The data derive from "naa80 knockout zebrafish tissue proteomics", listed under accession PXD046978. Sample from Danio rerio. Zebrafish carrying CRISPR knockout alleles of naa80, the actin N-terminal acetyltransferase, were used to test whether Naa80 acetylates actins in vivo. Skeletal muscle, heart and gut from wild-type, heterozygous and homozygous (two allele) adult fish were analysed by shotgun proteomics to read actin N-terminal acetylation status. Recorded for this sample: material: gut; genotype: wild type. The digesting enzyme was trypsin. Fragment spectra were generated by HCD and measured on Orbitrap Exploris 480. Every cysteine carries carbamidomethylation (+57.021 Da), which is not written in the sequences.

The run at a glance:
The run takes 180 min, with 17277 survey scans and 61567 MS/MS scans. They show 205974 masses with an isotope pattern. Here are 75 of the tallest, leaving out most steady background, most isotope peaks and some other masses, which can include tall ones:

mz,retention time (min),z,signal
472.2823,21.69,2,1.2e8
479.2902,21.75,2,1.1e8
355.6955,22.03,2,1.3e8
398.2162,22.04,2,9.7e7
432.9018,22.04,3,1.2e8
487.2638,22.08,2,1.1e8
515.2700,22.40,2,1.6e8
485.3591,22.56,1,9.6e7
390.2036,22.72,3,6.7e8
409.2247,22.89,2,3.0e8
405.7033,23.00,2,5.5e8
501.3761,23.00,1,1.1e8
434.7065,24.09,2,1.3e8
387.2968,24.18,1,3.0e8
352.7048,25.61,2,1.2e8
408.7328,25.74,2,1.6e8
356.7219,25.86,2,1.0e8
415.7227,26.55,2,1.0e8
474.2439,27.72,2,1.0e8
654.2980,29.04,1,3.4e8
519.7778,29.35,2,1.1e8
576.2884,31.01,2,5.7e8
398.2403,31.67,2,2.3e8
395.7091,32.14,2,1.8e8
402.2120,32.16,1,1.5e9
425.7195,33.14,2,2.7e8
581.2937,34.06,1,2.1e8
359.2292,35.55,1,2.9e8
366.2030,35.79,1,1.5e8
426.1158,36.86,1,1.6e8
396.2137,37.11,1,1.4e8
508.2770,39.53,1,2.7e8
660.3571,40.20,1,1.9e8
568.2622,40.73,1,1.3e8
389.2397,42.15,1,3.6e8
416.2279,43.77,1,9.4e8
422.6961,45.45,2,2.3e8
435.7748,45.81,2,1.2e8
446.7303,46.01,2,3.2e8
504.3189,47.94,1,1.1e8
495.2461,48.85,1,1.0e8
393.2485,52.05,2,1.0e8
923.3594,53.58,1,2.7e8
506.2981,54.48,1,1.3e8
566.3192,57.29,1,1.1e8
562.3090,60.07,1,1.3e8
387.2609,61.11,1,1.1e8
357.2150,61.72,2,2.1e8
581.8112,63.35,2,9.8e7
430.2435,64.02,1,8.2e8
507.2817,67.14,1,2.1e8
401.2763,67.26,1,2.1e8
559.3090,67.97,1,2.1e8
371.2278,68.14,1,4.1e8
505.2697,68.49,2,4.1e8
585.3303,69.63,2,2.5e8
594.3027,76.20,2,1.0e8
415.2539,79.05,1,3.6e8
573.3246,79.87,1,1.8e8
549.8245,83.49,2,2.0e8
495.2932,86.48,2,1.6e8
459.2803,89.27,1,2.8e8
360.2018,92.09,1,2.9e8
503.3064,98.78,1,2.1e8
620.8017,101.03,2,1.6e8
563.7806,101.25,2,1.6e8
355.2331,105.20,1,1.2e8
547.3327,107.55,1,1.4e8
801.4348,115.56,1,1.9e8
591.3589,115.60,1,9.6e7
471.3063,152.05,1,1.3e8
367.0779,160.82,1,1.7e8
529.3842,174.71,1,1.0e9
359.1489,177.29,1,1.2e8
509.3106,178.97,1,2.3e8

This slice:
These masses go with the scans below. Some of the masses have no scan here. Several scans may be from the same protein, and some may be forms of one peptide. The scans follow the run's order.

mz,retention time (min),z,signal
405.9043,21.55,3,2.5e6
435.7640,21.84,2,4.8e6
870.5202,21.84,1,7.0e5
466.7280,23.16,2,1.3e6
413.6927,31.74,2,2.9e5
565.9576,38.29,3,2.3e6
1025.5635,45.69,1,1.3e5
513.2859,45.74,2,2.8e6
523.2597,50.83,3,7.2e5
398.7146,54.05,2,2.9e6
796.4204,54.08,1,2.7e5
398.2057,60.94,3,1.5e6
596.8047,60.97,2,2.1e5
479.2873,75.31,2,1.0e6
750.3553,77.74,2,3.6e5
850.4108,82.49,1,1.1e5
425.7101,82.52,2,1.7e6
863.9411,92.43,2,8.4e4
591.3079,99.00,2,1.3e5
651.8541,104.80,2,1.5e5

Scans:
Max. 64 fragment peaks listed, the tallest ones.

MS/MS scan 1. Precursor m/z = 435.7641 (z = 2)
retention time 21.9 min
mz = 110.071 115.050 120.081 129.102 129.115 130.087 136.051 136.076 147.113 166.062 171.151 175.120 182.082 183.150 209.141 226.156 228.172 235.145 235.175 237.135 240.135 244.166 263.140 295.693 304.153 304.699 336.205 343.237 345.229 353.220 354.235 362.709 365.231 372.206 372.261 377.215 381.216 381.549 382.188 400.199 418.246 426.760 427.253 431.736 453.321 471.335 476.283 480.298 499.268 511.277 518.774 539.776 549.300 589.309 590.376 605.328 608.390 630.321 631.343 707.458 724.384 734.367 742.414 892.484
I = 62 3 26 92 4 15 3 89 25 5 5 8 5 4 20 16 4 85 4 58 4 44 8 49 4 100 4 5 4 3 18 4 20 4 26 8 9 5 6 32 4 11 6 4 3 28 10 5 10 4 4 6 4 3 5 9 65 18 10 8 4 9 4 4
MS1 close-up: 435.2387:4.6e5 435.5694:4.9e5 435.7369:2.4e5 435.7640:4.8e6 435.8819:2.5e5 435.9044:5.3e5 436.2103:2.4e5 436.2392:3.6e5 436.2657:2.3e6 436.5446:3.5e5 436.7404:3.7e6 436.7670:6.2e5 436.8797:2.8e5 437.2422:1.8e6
Best candidate: YVHVKPK [99%]
Source protein: Epoxide hydrolase (ephx1, Q7ZVB4)
Ion assignments: 304.699 y5++ | 129.102 y1-H2O+ | 136.076 Imm-Y | 235.145 a2+ | 608.390 y5+ | 110.071 Imm-H | 237.135 int(VH) | 244.166 y2+ | 400.199 b3+ | 471.335 y4+ | 372.261 y3+ | 147.113 y1+ | 365.231 int(HVK) | 209.141 int(VH-CO) | 354.235 y6++ | 226.156 y2-H2O+ | 130.087 y1-NH3+ | 426.760 p-H2O++ | 499.268 b4+ | 707.458 y6+ | 263.140 b2+ | 382.188 b3-H2O+ | 427.253 p-NH3++ | 228.172 int(VK) | 362.709 b6++ | 336.205 int(VHV) | 372.206 a3+ | 453.321 y4-H2O+

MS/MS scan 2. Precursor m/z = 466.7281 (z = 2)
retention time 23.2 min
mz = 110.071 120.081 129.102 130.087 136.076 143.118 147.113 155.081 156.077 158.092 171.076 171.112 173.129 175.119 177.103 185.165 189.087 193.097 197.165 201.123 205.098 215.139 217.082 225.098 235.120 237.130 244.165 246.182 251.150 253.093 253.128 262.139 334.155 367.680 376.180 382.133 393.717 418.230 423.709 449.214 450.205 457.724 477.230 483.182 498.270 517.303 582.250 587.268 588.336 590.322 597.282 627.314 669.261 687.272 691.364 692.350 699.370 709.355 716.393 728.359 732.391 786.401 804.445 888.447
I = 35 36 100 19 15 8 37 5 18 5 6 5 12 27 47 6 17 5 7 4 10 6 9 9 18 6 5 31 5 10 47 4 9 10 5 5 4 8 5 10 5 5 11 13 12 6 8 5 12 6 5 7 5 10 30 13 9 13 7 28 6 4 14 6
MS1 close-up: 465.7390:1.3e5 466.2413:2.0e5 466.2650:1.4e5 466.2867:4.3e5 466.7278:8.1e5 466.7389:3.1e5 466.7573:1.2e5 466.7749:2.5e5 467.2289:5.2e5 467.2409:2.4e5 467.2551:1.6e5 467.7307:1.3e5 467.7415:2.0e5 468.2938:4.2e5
Best candidate: GFTEHDVK [98%]
Source protein: Epoxide hydrolase (ephx1, Q7ZVB4)
Ion assignments: 129.102 y1-H2O+ | 177.103 a2+ | 147.113 y1+ | 120.081 Imm-F | 110.071 Imm-H | 246.182 y2+ | 728.359 y6+ | 130.087 y1-NH3+ | 483.182 int(TEHD) | 498.270 y4+ | 687.272 b6+ | 205.098 b2+ | 627.314 y5+ | 457.724 p-H2O++ | 669.261 b6-H2O+

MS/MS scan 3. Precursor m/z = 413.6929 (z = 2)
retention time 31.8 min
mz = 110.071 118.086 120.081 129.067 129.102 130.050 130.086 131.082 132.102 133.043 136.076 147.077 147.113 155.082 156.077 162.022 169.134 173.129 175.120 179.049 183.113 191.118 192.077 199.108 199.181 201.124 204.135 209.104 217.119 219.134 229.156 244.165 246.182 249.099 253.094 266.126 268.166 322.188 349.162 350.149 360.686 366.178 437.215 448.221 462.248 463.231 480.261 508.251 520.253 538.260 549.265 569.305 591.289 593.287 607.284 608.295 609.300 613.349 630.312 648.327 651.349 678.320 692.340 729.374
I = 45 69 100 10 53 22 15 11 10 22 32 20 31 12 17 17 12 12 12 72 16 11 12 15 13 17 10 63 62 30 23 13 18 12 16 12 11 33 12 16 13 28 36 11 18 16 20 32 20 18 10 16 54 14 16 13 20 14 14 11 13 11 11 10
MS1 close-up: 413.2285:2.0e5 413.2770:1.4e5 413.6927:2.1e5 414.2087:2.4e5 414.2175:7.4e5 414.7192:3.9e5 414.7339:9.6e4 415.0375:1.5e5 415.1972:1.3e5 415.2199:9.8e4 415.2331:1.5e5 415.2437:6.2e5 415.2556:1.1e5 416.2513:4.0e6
Best candidate: unidentified

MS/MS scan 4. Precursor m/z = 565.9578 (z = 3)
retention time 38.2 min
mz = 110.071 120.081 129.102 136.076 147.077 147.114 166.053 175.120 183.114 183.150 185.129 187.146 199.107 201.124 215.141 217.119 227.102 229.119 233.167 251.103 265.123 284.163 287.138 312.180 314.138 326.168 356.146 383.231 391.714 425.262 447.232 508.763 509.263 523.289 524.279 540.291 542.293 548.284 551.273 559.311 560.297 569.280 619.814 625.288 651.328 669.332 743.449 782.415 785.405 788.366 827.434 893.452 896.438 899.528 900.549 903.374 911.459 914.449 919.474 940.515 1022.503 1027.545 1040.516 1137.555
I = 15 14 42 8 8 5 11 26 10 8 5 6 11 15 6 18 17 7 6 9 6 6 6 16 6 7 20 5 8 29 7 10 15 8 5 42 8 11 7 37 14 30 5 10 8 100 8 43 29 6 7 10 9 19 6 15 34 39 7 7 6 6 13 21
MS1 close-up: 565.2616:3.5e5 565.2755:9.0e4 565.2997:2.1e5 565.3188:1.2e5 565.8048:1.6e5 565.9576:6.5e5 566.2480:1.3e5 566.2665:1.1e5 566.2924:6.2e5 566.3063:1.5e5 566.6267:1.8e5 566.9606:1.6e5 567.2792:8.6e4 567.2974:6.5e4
Best candidate: KVETTPEEIEDLHR [99%]
Source protein: Epoxide hydrolase (ephx1, Q7ZVB4)
Ion assignments: 669.332 y5+ | 782.415 y6+ | 540.291 y4+ | 914.449 b8+ | 559.311 b5+ | 911.459 y7+ | 569.280 y9++ | 425.262 y3+ | 785.405 b7+ | 175.120 y1+ | 1137.555 y9+ | 356.146 int(PEE) | 227.102 int(PE) | 312.180 y2+ | 201.124 int(VE-CO) | 110.071 Imm-H | 1040.516 y8+ | 199.107 int(TP) | 893.452 y7-H2O+ | 896.438 b8-H2O+ | 651.328 y5-H2O+ | 391.714 y6++ | 447.232 y7-H2O++ | 326.168 y5-H2O++ | 229.119 int(VE) | 1027.545 b9+ | 1022.503 y8-H2O+ | 619.814 y10++

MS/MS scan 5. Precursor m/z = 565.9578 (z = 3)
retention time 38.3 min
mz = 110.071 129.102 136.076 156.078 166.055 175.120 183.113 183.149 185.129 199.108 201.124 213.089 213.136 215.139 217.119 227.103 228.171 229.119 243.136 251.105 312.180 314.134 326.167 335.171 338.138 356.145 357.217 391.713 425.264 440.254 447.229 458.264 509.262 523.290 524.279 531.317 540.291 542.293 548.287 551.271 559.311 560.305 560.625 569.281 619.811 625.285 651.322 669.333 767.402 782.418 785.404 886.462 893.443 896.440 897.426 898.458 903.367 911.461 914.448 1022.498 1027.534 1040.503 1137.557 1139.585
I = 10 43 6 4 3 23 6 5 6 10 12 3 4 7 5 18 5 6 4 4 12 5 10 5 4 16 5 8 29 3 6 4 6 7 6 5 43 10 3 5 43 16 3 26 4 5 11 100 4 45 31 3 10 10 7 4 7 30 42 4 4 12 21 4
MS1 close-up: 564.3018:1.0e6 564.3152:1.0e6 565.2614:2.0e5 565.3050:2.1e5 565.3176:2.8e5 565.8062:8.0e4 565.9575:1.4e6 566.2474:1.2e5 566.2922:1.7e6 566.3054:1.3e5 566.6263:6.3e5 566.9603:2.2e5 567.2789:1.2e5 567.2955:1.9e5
The same precursor as scan 4 and at about the same time. Shared peaks include that scan's y5+, y6+, y6++, y7+, y8+, y9+, y9++ and y10++.
Best candidate: KVETTPEEIEDLHR [99%]
Source protein: Epoxide hydrolase (ephx1, Q7ZVB4)
Ion assignments: 669.333 y5+ | 782.418 y6+ | 559.311 b5+ | 540.291 y4+ | 914.448 b8+ | 785.404 b7+ | 911.461 y7+ | 425.264 y3+ | 569.281 y9++ | 175.120 y1+ | 1137.557 y9+ | 227.103 int(PE) | 356.145 int(PEE) | 201.124 int(VE-CO) | 312.180 y2+ | 1040.503 y8+ | 651.322 y5-H2O+ | 896.440 b8-H2O+ | 199.108 int(TP) | 110.071 Imm-H | 326.167 y5-H2O++ | 893.443 y7-H2O+ | 391.713 y6++ | 215.139 int(EI-CO) | 897.426 b8-NH3+ | 229.119 int(VE) | 447.229 y7-H2O++ | 531.317 a5+ | 335.171 y5++ | 357.217 b3+ | 228.171 b2+ | 1022.498 y8-H2O+ | 1027.534 b9+ | 619.811 y10++ | 767.402 b7-H2O+ | 458.264 b4+ | 338.138 int(PEE-H2O) | 213.136 y3++ | 243.136 int(EI) | 440.254 b4-H2O+

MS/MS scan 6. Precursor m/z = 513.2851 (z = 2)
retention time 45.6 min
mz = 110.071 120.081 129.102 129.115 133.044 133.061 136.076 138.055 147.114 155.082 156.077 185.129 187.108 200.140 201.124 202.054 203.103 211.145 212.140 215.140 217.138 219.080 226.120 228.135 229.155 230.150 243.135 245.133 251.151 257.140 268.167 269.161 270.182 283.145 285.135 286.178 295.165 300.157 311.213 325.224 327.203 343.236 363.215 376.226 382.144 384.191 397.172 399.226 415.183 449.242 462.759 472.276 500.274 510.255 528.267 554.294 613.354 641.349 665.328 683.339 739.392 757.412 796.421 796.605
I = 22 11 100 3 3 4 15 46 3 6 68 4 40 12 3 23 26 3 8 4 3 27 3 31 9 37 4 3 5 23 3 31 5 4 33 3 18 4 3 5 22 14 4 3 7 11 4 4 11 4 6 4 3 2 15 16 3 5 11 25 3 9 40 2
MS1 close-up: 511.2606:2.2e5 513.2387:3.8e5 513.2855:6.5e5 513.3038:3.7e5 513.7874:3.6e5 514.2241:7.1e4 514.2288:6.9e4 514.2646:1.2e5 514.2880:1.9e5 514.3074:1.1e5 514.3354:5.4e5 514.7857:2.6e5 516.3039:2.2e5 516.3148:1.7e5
Best candidate: TKIEGIDIH [99%]
Source protein: Epoxide hydrolase (ephx1, Q7ZVB4)
Ion assignments: 156.077 y1+ | 796.421 y7+ | 230.150 b2+ | 269.161 y2+ | 683.339 y6+ | 110.071 Imm-H | 554.294 y5+ | 343.236 b3+ | 384.191 y3+ | 665.328 y6-H2O+ | 415.183 int(EGID) | 757.412 b7+ | 212.140 b2-H2O+ | 462.759 y8++ | 251.151 y2-H2O+ | 325.224 b3-H2O+ | 300.157 int(IEG) | 472.276 b4+ | 399.226 int(GIDI) | 739.392 b7-H2O+

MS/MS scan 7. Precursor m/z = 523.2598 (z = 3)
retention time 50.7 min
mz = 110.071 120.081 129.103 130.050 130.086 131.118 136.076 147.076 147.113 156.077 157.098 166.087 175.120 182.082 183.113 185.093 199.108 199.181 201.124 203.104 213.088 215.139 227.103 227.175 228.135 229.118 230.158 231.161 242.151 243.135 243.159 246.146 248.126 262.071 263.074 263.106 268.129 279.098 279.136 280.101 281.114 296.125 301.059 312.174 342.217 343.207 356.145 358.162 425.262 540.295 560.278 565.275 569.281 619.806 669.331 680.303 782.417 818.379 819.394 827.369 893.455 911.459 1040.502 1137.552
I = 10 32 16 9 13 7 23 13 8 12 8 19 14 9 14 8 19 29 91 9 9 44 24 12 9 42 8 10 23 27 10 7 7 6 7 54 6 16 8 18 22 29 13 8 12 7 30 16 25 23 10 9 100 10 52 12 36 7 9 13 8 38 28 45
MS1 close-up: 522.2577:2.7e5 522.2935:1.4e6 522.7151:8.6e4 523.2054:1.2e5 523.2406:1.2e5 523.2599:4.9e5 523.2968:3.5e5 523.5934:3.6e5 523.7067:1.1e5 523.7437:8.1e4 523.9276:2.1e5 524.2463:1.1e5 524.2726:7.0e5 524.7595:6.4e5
Compared with scan 4, the neutral mass is about 128.09 Da lighter. Recurring here: that scan's y4+, y5+, y6+, y7+, y8+, y9+, y9++ and y10++.
Best candidate: VETTPEEIEDLHR [99%]
Source protein: Epoxide hydrolase (ephx1, Q7ZVB4)
Ion assignments: 569.281 y9++ | 201.124 a2+ | 669.331 y5+ | 1137.552 y9+ | 215.139 int(EI-CO) | 229.118 b2+ | 911.459 y7+ | 782.417 y6+ | 356.145 int(PEE) | 1040.502 y8+ | 243.135 int(EI) | 425.262 y3+ | 227.103 int(PE) | 540.295 y4+ | 199.108 int(TP) | 358.162 int(IED) | 175.120 y1+ | 560.278 y9-H2O++ | 110.071 Imm-H | 619.806 y10++ | 203.104 int(TT) | 893.455 y7-H2O+ | 312.174 y2+ | 185.093 int(TT-H2O)

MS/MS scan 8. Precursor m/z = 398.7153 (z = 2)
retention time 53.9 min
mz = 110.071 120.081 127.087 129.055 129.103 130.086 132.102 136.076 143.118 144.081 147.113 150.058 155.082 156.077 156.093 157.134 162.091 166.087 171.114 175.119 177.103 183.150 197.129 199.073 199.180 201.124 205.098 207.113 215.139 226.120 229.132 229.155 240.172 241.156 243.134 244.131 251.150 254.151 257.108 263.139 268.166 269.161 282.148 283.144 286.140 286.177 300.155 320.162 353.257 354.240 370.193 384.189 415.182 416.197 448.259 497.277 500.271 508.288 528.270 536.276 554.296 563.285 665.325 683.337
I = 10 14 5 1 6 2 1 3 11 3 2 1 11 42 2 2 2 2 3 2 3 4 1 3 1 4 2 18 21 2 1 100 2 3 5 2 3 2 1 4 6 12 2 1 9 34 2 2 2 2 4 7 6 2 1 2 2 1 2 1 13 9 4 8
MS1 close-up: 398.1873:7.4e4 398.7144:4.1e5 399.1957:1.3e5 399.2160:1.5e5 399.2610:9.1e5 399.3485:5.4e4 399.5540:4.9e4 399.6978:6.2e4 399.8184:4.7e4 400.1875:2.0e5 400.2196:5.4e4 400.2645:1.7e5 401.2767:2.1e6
Relative to scan 6, this peptide measures about 229.14 Da lighter. The peaks in common include that scan's y1+, y2+, y3+, y5+ and y6+. Moved by the same mass: scan 6's b4+ to 243.134 (b2+ here), b7+ to 528.270 (b5+ here).
Best candidate: IEGIDIH [99%]
Source protein: Epoxide hydrolase (ephx1, Q7ZVB4)
Ion assignments: 156.077 y1+ | 215.139 a2+ | 554.296 y5+ | 269.161 y2+ | 110.071 Imm-H | 286.140 int(GID) | 683.337 y6+ | 384.189 y3+ | 415.182 int(EGID) | 243.134 b2+ | 665.325 y6-H2O+ | 251.150 y2-H2O+ | 282.148 b3-H2O+ | 300.155 b3+ | 500.271 a5+ | 528.270 b5+ | 497.277 y4+ | 536.276 y5-H2O+

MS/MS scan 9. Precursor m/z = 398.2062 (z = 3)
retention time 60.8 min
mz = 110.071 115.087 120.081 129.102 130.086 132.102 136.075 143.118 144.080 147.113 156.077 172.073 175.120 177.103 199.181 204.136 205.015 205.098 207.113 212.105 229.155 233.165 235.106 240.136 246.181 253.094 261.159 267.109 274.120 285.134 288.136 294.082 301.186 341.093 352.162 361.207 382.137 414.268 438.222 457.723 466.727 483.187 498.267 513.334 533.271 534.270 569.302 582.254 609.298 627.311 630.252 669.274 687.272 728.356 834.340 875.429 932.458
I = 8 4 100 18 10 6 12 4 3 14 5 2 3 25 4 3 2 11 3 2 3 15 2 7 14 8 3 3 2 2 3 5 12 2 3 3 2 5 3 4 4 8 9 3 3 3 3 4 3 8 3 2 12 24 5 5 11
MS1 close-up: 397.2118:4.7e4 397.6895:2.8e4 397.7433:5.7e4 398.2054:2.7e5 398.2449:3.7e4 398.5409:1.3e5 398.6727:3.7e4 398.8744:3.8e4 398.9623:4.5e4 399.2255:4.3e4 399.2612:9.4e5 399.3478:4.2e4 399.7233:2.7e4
Against scan 2, the neutral mass is about 260.16 Da heavier. The peaks in common include that scan's y1+, y2+, y4+, y5+ and y6+.
Best candidate: LFGFTEHDVK [99%]
Source protein: Epoxide hydrolase (ephx1, Q7ZVB4)
Ion assignments: 120.081 Imm-F | 177.103 int(FG-CO) | 728.356 y6+ | 129.102 y1-H2O+ | 233.165 a2+ | 147.113 y1+ | 246.181 y2+ | 205.098 int(FG) | 932.458 y8+ | 130.086 y1-NH3+ | 498.267 y4+ | 483.187 int(TEHD) | 110.071 Imm-H | 253.094 int(HD) | 627.311 y5+ | 875.429 y7+ | 466.727 y8++ | 457.723 y8-H2O++ | 229.155 y2-NH3+ | 438.222 y7++ | 361.207 y3+ | 609.298 y5-H2O+ | 261.159 b2+ | 352.162 int(HDV) | 267.109 int(EH) | 382.137 int(EHD)

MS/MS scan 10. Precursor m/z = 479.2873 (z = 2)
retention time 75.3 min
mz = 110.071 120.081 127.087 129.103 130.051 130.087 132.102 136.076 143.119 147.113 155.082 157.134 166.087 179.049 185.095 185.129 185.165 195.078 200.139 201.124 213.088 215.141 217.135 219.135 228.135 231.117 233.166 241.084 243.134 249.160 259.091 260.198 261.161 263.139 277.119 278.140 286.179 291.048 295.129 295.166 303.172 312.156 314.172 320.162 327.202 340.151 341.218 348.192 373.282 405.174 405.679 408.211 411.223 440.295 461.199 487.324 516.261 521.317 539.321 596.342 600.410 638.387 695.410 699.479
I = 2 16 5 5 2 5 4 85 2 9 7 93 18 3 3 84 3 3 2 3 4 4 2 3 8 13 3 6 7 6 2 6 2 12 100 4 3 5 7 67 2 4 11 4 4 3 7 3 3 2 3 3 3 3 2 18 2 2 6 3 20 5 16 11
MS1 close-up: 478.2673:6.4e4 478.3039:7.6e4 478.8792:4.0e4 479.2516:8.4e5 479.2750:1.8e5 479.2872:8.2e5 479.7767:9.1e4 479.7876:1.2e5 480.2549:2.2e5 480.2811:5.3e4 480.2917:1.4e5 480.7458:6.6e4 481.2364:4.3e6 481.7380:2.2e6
Best candidate: EEVINLIK [90%]
Source protein: Harmonin isoform X1 (ush1c, A0AC58IVI5)
Ion assignments: 600.410 y5+ | 487.324 y4+ | 699.479 y6+ | 147.113 y1+ | 260.198 y2+ | 241.084 b2-H2O+ | 129.103 y1-H2O+ | 130.087 y1-NH3+ | 340.151 b3-H2O+ | 373.282 y3+ | 259.091 b2+

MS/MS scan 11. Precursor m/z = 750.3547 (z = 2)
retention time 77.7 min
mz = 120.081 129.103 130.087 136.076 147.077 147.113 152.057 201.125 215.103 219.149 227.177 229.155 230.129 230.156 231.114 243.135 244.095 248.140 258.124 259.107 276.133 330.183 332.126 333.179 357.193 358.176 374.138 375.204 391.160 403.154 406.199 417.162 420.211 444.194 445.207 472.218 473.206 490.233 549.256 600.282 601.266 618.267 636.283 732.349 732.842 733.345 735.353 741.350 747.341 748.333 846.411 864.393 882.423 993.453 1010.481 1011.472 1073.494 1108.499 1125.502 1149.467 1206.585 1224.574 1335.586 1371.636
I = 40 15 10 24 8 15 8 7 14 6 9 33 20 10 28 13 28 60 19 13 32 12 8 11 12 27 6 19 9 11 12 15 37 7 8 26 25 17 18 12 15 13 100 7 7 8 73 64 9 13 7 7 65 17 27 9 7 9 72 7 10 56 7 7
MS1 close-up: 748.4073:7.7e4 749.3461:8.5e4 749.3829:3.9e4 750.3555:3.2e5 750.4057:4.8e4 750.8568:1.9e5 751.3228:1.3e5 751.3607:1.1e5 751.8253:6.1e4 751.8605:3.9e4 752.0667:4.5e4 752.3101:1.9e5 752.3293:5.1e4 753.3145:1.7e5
Best candidate: QFVDQFVSESGEK [99%]
Source protein: Harmonin isoform X1 (ush1c, A0AC58IVI5)
Ion assignments: 636.283 y6+ | 735.353 y7+ | 1125.502 y10+ | 882.423 y8+ | 741.350 p-H2O++ | 248.140 a2+ | 1224.574 b11+ | 120.081 Imm-F | 420.211 y4+ | 276.133 b2+ | 244.095 int(DQ) | 1010.481 y9+ | 358.176 b3-NH3+ | 472.218 b4-H2O+ | 473.206 b4-NH3+ | 258.124 b2-H2O+ | 375.204 b3+ | 549.256 y5+ | 993.453 y9-NH3+ | 490.233 b4+ | 601.266 b5-NH3+ | 147.113 y1+ | 129.103 y1-H2O+ | 215.103 int(VD) | 748.333 b6-NH3+ | 618.267 y6-H2O+ | 259.107 b2-NH3+ | 600.282 b5-H2O+ | 357.193 b3-H2O+ | 333.179 y3+ | 130.087 y1-NH3+ | 1206.585 y11-H2O+ | 391.160 int(DQF) | 1108.499 y10-NH3+ | 747.341 b6-H2O+ | 1335.586 b12-H2O+ | 846.411 b7-H2O+ | 864.393 y8-H2O+ | 1371.636 y12+

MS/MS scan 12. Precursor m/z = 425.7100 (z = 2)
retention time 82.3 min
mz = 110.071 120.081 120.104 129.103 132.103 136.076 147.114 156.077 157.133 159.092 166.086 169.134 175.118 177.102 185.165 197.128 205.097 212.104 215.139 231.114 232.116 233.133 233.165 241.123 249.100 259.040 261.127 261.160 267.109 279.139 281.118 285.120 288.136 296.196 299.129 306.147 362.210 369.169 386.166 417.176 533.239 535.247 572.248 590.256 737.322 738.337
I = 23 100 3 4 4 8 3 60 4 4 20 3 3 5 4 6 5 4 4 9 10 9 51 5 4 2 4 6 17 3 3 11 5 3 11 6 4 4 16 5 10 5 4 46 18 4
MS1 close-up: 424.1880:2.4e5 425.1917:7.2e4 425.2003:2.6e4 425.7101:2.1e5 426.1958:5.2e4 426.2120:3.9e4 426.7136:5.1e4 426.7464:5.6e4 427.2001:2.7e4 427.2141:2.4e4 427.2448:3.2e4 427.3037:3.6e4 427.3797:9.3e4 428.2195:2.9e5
Relative to scan 9, the neutral mass is about 342.19 Da lighter. Shared peaks include that scan's b2+. Shifted by that mass: scan 9's y4+ to 156.077 (y1+ here), y5+ to 285.120 (y2+ here), y6+ to 386.166 (y3+ here), y7+ to 533.239 (y4+ here), y8+ to 590.256 (y5+ here).
Best candidate: LFGFTEH [99%]
Source protein: Epoxide hydrolase (ephx1, Q7ZVB4)
Ion assignments: 120.081 Imm-F | 156.077 y1+ | 233.165 a2+ | 590.256 y5+ | 110.071 Imm-H | 737.322 y6+ | 267.109 y2-H2O+ | 386.166 y3+ | 285.120 y2+ | 533.239 y4+ | 261.160 b2+ | 306.147 int(GFT) | 205.097 int(FG) | 288.136 int(GFT-H2O) | 177.102 int(FG-CO) | 369.169 y6++ | 572.248 y5-H2O+

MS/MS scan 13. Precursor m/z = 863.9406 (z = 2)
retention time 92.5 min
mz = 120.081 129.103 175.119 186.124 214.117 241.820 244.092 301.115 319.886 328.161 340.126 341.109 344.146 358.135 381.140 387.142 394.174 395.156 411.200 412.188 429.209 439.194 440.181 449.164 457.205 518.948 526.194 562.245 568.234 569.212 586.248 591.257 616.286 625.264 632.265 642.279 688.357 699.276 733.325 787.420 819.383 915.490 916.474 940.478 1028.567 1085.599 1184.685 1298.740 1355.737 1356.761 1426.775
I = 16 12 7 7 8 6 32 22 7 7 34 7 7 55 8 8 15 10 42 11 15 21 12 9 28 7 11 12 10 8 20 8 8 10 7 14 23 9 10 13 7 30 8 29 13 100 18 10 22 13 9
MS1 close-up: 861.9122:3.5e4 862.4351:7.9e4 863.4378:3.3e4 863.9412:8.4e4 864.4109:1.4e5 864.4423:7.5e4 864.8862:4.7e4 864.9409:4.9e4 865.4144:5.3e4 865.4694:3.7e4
Best candidate: DGQAGNVGLQVGDEIVR [99%]
Source protein: Harmonin isoform X1 (ush1c, A0AC58IVI5)
Ion assignments: 1085.599 y10+ | 915.490 y8+ | 688.357 y6+ | 301.115 b3+ | 1355.737 y13+ | 1184.685 y11+ | 642.279 b7+ | 1028.567 y9+ | 787.420 y7+ | 526.194 b6-NH3+ | 625.264 b7-NH3+ | 1426.775 y14+ | 328.161 int(GNVG) | 175.119 y1+

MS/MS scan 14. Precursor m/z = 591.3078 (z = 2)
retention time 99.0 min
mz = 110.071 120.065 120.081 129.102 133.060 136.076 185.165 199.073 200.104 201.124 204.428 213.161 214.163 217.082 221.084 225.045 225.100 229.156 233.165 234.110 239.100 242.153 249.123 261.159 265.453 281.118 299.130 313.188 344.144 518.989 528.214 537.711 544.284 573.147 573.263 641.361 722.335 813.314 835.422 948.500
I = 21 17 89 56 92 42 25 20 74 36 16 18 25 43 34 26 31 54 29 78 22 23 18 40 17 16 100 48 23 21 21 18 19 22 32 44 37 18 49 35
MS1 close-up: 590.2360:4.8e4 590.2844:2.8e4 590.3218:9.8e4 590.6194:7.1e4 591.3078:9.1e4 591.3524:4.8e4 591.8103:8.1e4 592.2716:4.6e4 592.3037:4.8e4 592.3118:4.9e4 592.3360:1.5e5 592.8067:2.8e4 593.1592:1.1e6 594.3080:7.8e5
Best candidate: KYSIDDLLTN [85%]
Source protein: Epoxide hydrolase (ephx1, Q7ZVB4)
Ion assignments: 133.060 y1+ | 234.110 y2+ | 835.422 b7+ | 217.082 y2-NH3+ | 136.076 Imm-Y | 722.335 b6+ | 948.500 b8+ | 344.144 int(IDD)

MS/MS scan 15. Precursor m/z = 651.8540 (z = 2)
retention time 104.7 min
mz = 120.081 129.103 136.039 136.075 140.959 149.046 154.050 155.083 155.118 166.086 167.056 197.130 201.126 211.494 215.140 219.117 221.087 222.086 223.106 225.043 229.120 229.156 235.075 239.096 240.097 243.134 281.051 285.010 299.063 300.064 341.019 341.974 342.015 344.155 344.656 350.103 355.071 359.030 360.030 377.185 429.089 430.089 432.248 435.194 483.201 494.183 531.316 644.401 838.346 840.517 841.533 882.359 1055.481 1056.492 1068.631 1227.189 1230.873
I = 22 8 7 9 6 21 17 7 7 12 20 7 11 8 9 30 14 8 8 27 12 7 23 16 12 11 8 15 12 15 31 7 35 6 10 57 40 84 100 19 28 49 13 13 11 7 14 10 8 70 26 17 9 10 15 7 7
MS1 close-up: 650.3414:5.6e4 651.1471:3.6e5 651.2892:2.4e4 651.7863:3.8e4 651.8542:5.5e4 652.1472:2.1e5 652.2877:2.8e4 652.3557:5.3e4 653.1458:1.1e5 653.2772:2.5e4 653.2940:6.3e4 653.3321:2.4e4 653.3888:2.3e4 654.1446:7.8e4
Best candidate: SM[Oxidation]DLPVLVGDLK [99%]
Source protein: Harmonin isoform X1 (ush1c, A0AC58IVI5)
Ion assignments: 840.517 y8+ | 350.103 b3+ | 235.075 b2+ | 1068.631 y10+ | 531.316 y5+ | 432.248 y4+ | 644.401 y6+ | 129.103 y1-H2O+

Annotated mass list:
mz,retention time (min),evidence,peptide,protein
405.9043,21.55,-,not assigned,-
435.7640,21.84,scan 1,YVHVKPK,ephx1
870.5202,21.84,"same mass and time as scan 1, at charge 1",YVHVKPK,ephx1
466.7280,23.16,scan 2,GFTEHDVK,ephx1
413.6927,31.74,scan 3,not assigned,-
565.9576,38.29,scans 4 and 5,KVETTPEEIEDLHR,ephx1
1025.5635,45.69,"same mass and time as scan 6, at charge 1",TKIEGIDIH,ephx1
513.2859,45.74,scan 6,TKIEGIDIH,ephx1
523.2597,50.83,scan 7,VETTPEEIEDLHR,ephx1
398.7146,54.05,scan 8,IEGIDIH,ephx1
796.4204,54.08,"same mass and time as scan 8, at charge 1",IEGIDIH,ephx1
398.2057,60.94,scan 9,LFGFTEHDVK,ephx1
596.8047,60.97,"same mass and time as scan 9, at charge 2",LFGFTEHDVK,ephx1
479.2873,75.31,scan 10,EEVINLIK,ush1c
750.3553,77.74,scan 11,QFVDQFVSESGEK,ush1c
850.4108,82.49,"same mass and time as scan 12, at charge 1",LFGFTEH,ephx1
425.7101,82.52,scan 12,LFGFTEH,ephx1
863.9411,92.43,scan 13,DGQAGNVGLQVGDEIVR,ush1c
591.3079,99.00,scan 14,KYSIDDLLTN,ephx1
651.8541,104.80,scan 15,SM[Oxidation]DLPVLVGDLK,ush1c

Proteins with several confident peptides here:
- Scans 1, 2, 4, 5, 6, 7, 8, 9, 12 and 14: 9 peptides of Epoxide hydrolase (ephx1, Q7ZVB4). These scans cover residues 52-65, 118-133, 270-279 and 347-356 of its 456 residues.
- Scans 10, 11, 13 and 15: 4 peptides of Harmonin isoform X1 (ush1c, A0AC58IVI5). These scans cover residues 46-57, 130-146, 158-165 and 193-205 of its 983 residues.